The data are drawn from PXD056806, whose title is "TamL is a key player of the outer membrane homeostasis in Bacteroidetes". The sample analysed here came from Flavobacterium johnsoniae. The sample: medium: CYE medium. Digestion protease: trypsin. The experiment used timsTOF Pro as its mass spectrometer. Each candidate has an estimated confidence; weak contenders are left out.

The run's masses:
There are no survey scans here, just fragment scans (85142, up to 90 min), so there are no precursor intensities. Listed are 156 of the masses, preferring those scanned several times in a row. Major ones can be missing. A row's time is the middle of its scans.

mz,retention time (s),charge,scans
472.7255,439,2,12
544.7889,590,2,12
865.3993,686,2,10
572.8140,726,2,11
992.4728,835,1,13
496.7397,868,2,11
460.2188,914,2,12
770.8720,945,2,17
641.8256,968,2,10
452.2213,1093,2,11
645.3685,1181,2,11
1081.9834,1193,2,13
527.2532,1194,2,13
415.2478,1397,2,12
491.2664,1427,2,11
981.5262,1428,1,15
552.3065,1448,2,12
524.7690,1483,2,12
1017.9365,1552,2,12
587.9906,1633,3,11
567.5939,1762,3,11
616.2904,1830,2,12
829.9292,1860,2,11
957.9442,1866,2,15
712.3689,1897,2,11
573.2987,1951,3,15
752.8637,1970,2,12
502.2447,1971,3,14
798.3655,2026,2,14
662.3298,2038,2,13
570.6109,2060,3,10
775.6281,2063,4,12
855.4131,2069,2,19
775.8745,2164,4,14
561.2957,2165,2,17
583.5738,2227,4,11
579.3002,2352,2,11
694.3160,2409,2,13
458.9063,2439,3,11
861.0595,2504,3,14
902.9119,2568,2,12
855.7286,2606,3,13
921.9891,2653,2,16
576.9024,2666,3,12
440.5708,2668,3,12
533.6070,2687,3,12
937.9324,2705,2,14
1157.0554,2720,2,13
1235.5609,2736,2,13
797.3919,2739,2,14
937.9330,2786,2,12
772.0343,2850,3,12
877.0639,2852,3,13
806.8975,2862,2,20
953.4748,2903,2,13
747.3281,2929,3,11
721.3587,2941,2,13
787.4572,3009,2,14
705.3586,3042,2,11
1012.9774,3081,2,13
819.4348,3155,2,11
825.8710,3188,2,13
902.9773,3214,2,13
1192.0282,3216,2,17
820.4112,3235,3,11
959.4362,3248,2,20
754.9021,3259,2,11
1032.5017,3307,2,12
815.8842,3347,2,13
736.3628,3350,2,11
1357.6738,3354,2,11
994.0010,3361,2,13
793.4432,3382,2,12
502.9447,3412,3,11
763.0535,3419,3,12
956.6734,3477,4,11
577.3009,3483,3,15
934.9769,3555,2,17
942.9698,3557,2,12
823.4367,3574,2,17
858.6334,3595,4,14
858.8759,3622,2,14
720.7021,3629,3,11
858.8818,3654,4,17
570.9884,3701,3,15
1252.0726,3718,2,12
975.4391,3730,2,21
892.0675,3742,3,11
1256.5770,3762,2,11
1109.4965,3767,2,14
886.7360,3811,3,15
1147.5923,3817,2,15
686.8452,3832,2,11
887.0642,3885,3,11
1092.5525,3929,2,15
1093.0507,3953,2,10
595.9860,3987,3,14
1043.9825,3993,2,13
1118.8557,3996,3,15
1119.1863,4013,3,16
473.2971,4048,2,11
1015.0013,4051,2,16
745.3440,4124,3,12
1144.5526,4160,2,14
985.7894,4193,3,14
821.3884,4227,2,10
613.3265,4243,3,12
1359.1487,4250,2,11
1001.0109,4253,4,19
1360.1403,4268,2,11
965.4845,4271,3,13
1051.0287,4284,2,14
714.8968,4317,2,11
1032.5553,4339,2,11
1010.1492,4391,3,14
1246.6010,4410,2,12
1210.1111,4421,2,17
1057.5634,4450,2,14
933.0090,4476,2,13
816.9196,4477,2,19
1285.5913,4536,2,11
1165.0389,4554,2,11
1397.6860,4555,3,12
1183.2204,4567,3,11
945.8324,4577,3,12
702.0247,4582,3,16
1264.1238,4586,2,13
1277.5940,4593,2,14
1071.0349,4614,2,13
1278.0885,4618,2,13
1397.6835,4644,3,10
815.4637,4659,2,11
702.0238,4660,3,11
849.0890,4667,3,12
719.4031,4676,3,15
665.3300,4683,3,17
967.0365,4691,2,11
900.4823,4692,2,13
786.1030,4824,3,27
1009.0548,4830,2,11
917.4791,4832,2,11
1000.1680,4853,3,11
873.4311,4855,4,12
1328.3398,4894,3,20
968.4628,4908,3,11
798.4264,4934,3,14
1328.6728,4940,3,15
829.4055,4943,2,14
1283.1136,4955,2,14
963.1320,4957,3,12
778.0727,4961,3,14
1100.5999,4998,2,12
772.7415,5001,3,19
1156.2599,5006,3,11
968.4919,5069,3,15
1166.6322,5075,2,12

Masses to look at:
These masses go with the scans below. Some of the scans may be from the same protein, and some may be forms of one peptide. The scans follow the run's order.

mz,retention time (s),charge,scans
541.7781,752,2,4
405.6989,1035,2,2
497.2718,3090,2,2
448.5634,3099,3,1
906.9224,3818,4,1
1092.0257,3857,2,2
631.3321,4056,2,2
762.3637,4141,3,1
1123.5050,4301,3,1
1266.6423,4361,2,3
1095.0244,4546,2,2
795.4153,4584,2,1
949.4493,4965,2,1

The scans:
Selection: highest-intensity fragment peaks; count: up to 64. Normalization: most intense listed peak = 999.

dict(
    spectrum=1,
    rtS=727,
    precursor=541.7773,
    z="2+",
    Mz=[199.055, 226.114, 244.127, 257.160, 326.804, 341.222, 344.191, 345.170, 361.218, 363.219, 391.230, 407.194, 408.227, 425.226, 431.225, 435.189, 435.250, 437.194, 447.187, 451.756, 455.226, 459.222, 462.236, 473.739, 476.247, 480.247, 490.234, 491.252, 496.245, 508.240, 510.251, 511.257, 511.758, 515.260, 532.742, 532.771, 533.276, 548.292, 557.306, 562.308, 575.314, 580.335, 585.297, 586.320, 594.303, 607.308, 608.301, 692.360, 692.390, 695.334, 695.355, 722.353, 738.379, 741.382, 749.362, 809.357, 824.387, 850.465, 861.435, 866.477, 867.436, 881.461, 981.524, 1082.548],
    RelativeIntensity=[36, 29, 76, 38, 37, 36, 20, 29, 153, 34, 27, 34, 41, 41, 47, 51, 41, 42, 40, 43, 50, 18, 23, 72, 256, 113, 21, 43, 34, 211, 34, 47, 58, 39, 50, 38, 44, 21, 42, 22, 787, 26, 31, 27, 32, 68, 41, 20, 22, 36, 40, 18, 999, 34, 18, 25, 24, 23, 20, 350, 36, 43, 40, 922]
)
Best candidate: TDKYVDSVR - 99%
Peak labels: y3+ (361.22), y4+ (476.25), y5+ (575.31), y6+ (738.38), y7+ (866.48), y8++ (491.25), b4+ (508.24), b5+ (607.31), b7+ (809.36), y2-NH3+ (257.16), y3-NH3+ (344.19), y4-NH3+ (459.22), y5-H2O+ (557.31), y7-NH3++ (425.23), b4-H2O+ (490.23), a4+ (480.25), precursor-H2O++ (532.77), precursor+ (1082.55), DK internal (244.13), DKY internal (407.19), precursor-H2O++ isotope (533.28)

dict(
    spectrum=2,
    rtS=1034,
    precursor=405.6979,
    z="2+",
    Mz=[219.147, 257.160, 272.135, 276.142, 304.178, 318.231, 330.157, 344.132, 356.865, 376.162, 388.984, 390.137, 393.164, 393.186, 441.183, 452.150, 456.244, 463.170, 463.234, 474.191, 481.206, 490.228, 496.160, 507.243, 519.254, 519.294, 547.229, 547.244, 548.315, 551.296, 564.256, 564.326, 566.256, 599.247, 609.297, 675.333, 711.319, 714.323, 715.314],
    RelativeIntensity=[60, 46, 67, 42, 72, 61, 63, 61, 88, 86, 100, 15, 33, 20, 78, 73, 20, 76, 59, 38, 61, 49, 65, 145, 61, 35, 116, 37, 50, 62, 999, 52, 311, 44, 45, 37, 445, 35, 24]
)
Best candidate: VFGNSMR - 98%
Peak labels: y3+ (393.19), y4+ (507.24), y5+ (564.26), y6+ (711.32), y3-NH3+ (376.16), y5-NH3+ (547.23), a2+ (219.15)

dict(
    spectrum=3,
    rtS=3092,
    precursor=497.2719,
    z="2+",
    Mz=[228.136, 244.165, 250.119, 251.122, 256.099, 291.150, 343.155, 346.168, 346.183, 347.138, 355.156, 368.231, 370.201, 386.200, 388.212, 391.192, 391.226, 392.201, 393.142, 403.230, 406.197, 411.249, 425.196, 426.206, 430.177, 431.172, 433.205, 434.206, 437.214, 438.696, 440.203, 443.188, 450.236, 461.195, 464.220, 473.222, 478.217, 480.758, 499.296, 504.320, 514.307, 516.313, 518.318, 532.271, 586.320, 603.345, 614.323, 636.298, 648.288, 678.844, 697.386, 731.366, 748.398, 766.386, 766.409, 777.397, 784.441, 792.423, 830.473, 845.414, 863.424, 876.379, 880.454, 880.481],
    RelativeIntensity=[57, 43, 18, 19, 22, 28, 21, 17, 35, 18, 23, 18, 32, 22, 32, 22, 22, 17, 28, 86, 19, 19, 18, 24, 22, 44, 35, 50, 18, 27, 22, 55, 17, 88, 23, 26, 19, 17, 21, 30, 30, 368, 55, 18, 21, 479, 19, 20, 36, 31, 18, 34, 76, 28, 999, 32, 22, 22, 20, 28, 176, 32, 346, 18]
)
Best candidate: LNYSLLDR - 99%
Peak labels: y3+ (403.23), y4+ (516.31), y5+ (603.35), y6+ (766.41), y7+ (880.45), b2+ (228.14), y3-NH3+ (386.20), y5-NH3+ (586.32), y6-H2O+ (748.40), y7-NH3+ (863.42)

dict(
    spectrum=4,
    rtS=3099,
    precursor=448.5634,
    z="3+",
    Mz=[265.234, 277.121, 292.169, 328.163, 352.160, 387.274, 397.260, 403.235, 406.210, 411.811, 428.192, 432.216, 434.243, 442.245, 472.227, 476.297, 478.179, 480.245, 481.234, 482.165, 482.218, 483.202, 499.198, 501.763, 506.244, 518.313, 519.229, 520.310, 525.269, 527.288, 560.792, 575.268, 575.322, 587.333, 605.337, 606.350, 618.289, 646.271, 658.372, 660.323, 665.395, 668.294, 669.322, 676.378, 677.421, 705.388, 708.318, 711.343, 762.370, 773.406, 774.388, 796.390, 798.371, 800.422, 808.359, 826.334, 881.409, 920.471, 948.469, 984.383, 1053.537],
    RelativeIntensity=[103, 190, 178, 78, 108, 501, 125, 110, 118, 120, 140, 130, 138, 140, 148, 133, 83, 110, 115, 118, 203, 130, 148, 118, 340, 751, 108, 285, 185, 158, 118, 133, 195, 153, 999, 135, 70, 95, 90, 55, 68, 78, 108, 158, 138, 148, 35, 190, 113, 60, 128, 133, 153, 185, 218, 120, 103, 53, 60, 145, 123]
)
Best candidate: YKNFDASMLVR - 99%
Peak labels: y3+ (387.27), y4+ (518.31), y5+ (605.34), y6+ (676.38), b2+ (292.17), b3+ (406.21), b5+ (668.29), y5-H2O+ (587.33), y6-H2O+ (658.37), y7-H2O+ (773.41), y7-NH3+ (774.39), y8-H2O+ (920.47), b7-H2O+ (808.36)

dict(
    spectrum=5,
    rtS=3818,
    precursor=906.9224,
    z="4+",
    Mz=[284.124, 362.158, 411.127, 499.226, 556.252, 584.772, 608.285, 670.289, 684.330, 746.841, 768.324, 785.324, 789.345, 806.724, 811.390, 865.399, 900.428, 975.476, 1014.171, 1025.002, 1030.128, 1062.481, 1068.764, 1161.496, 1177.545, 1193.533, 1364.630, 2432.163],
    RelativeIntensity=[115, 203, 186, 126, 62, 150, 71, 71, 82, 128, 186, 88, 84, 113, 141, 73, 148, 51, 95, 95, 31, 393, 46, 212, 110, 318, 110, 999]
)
Best candidate: KTNYTAGYYMPAESTDFNAVEQHGFANIDNKK - 60%
Peak labels: y22+ (2432.16), y22+++ (811.39), b9+ (1062.48), b10+ (1193.53), b14++ (789.35)

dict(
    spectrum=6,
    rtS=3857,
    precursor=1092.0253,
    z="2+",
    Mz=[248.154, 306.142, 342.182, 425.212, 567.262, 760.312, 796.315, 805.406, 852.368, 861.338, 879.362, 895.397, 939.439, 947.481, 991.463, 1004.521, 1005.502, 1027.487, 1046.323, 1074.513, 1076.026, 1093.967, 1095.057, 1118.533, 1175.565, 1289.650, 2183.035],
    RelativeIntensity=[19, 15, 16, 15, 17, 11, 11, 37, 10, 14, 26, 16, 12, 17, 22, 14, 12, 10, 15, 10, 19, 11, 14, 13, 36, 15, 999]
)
Best candidate: FSAFNNDVLGNGAANNLSETK - 90%
Peak labels: y7+ (805.41), y9+ (947.48), y11+ (1118.53), y12+ (1175.57), y18++ (939.44), b3+ (306.14), b5+ (567.26), b7+ (796.32), b8+ (895.40), b9-NH3+ (991.46), precursor+ (2183.04)

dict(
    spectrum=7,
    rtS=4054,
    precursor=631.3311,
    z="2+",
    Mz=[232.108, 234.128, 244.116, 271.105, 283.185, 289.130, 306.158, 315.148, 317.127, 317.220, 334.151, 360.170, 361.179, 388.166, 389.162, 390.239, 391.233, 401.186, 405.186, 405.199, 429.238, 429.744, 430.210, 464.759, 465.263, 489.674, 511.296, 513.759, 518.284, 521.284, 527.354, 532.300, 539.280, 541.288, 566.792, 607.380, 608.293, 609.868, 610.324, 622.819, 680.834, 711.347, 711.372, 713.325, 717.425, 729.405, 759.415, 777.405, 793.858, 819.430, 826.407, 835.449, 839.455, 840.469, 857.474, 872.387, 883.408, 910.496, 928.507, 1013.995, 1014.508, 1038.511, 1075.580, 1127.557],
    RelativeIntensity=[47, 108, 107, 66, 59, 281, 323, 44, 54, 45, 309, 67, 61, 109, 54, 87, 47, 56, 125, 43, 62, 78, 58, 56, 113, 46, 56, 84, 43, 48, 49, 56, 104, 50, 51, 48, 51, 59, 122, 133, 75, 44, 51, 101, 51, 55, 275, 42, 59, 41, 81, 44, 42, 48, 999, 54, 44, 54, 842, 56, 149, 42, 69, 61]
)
Best candidate: WFAPLDAAAATK - 99%
Peak labels: y4+ (390.24), y6+ (532.30), y9+ (857.47), y9++ (429.24), y10+ (928.51), y10++ (464.76), y11+ (1075.58), b2+ (334.15), b3+ (405.19), b10+ (1014.51), y9-H2O+ (839.46), y10-H2O+ (910.50), a2+ (306.16), precursor-NH3++ (622.82), PLDAAA internal (539.28)

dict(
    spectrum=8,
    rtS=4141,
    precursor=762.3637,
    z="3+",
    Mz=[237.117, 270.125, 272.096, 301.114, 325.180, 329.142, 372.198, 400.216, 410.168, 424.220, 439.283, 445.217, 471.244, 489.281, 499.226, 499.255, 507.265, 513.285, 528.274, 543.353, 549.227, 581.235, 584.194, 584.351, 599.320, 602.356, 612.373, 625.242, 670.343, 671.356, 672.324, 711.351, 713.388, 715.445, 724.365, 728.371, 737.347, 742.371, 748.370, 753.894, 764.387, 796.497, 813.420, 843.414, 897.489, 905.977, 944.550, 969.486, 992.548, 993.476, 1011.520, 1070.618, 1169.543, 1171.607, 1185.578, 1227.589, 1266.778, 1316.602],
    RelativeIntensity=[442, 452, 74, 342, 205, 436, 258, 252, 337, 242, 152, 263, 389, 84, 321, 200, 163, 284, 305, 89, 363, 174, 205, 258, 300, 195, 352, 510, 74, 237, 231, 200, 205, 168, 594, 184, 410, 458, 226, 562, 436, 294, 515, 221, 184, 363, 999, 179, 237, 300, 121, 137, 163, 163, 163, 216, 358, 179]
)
Best candidate: TQAEAAVAAGVMQTNDQSAFFK - 60%
Peak labels: y5+ (599.32), y11+ (1316.60), b8+ (742.37), b9+ (813.42), b11+ (969.49), y3-NH3+ (424.22), b8-H2O+ (724.37)

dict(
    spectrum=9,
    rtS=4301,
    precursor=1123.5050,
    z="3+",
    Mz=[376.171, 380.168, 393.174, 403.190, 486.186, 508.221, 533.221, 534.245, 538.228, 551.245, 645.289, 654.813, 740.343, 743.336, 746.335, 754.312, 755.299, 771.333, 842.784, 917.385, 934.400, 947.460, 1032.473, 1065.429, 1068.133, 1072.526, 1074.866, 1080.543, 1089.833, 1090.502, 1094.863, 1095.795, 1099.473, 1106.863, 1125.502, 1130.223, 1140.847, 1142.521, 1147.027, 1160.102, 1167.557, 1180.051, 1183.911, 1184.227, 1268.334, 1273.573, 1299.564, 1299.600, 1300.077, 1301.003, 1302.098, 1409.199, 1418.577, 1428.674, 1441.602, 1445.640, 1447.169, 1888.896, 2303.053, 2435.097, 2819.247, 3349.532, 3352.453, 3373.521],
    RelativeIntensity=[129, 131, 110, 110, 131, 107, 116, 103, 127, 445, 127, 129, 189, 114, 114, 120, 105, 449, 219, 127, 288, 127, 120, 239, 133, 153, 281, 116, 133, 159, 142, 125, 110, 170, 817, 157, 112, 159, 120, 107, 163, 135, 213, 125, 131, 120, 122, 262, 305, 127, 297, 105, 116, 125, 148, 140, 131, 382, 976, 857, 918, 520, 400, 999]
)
Best candidate: TNYTAGYYMPAESTDFNAVEQHGFANIDNK - 60%
Peak labels: y22+ (2435.10), y23++ (1299.60), b5+ (551.25), b7+ (771.33), b8+ (934.40), b9+ (1065.43), b7-NH3+ (754.31), b8-NH3+ (917.39), a7+ (743.34)

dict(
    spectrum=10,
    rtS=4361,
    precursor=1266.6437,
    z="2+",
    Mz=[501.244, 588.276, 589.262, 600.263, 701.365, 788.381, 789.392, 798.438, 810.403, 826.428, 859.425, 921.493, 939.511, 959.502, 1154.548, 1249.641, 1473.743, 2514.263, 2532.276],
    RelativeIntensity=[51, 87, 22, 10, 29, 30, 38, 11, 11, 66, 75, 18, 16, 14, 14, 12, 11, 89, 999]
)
Best candidate: LLDEANAVLSTSSTATVASLSPNDR - 90%
Peak labels: y4+ (501.24), y5+ (588.28), y6+ (701.37), y7+ (788.38), y8+ (859.43), b8+ (826.43), b9+ (939.51), b15+ (1473.74), b9-H2O+ (921.49), a8+ (798.44), precursor+ (2532.28)

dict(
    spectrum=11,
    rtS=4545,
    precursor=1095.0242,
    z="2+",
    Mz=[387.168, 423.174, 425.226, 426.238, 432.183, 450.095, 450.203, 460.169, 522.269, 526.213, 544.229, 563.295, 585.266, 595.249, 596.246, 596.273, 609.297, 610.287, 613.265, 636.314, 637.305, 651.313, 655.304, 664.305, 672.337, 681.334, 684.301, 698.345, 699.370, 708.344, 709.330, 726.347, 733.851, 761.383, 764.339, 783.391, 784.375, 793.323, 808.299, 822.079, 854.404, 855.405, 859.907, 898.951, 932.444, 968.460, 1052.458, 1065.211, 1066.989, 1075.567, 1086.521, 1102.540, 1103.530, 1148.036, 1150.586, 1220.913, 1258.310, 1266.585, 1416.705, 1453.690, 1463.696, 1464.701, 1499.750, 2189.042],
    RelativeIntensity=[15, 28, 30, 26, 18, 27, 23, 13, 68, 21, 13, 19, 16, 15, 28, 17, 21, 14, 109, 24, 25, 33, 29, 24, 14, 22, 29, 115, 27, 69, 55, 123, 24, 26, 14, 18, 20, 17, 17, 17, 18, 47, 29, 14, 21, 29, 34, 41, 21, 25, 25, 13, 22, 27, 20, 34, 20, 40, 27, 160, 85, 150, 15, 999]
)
Best candidate: YYAGSALPTYTFAFNPSYR - 90%
Peak labels: y4+ (522.27), y5+ (636.31), y6+ (783.39), y7+ (854.40), y9+ (1102.54), y12+ (1463.70), b6+ (613.27), b7+ (726.35), b6-H2O+ (595.25), b7-H2O+ (708.34), a6+ (585.27), precursor-NH3++ (1086.52), precursor+ (2189.04), y12+ isotope (1464.70)

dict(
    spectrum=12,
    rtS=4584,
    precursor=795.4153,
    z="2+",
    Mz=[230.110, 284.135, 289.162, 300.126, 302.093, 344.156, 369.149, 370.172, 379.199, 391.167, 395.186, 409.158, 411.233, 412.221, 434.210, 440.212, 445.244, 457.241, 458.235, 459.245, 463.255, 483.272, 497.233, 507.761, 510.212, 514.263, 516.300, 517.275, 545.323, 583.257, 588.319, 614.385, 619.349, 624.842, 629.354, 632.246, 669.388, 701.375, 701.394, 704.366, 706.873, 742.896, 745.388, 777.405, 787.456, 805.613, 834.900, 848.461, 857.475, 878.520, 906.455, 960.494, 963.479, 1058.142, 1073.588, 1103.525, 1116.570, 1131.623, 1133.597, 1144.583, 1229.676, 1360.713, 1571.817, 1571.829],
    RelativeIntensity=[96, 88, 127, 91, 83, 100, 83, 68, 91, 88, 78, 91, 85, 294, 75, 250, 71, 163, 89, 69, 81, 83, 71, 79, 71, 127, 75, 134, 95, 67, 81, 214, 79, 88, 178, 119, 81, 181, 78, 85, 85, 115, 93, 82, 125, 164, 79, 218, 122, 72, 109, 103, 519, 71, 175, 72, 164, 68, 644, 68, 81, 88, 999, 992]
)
Best candidate: QTNIGLDFALLDNR - 50% / QTNLGLDFALLDNR - 50%
I/L variants: identical fragment masses.
Peak labels for the first candidate: y2+ (289.16), y4+ (517.28), y6+ (701.39), y7+ (848.46), y8+ (963.48), y10+ (1133.60), y12+ (1360.71), b2+ (230.11), b3+ (344.16), b4+ (457.24), b5+ (514.26), b9+ (960.49), y10-NH3+ (1116.57), b4-NH3+ (440.21), b5-NH3+ (497.23)

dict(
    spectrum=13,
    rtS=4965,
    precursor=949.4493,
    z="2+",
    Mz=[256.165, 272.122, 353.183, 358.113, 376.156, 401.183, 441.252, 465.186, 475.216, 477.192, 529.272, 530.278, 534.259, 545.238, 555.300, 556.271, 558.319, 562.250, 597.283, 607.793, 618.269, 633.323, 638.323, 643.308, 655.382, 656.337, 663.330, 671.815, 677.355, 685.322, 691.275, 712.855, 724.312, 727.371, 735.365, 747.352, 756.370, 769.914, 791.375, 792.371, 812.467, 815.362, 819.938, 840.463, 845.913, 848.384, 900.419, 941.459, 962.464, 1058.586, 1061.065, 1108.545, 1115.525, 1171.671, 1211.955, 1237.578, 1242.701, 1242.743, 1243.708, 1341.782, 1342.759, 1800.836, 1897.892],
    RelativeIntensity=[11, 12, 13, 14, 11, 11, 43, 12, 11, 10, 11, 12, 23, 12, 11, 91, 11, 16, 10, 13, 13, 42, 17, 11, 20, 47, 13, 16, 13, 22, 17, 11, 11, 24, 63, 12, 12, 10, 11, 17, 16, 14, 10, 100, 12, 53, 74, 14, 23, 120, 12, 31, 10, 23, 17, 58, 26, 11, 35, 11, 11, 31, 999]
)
Best candidate: VPYDSVEFIYEDFFK - 90%
Peak labels: y3+ (441.25), y4+ (556.27), y5+ (685.32), y6+ (848.38), y8+ (1108.55), y9+ (1237.58), b4+ (475.22), b5+ (562.25), b6-H2O+ (643.31), a5+ (534.26), precursor+ (1897.89)
Probably co-isolated: VWDGVVALPIIGTLDSSR (2+, m/z 949.52): b3+ (401.18), b6+ (656.34), y7+ (735.37), b8+ (840.46), y10+ (1058.59), y11+ (1171.67), y12+ (1242.70), y13+ (1341.78)

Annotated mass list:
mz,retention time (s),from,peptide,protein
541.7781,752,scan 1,TDKYVDSVR,SusC-like TonB-dependent receptor (A5FKM4)
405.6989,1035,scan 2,VFGNSMR,RagB/SusD domain protein (A5FI96)
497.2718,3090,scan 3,LNYSLLDR,SusC-like TonB-dependent receptor (A5FKM4)
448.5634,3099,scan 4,YKNFDASMLVR,SusC-like TonB-dependent receptor (A5FKM4)
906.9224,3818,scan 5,KTNYTAGYYMPAESTDFNAVEQHGFANIDNKK (uncertain),"SusC-like TonB-dependent receptor (A5FKM4), if the peptide is right"
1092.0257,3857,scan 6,FSAFNNDVLGNGAANNLSETK,RagB/SusD domain protein (A5FI96)
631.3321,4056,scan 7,WFAPLDAAAATK,RagB/SusD domain protein (A5FI96)
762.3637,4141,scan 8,TQAEAAVAAGVMQTNDQSAFFK (uncertain),"RagB/SusD domain protein (A5FI96), if the peptide is right"
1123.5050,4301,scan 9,TNYTAGYYMPAESTDFNAVEQHGFANIDNK (uncertain),"SusC-like TonB-dependent receptor (A5FKM4), if the peptide is right"
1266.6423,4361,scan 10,LLDEANAVLSTSSTATVASLSPNDR,RagB/SusD domain protein (A5FI96)
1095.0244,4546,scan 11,YYAGSALPTYTFAFNPSYR,SusC-like TonB-dependent receptor (A5FKM4)
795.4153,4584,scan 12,QTNIGLDFALLDNR (I or L uncertain),SusC-like TonB-dependent receptor (A5FKM4)
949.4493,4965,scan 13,VPYDSVEFIYEDFFK,RagB/SusD domain protein (A5FI96)

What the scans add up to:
- Scans 1, 3, 4, 11 and 12: 5 peptides of SusC-like TonB-dependent receptor (Fjoh_1213, A5FKM4). These scans cover residues 665-672, 777-790, 932-961 and 1027-1035 of its 1090 residues. Scans 5 and 9 may belong here too.
- Scans 2, 6, 7, 10 and 13: 5 peptides of RagB/SusD domain protein (Fjoh_2044, A5FI96). These scans cover residues 168-207, 218-224, 301-312 and 331-351 of its 532 residues. Scan 8 may belong here too.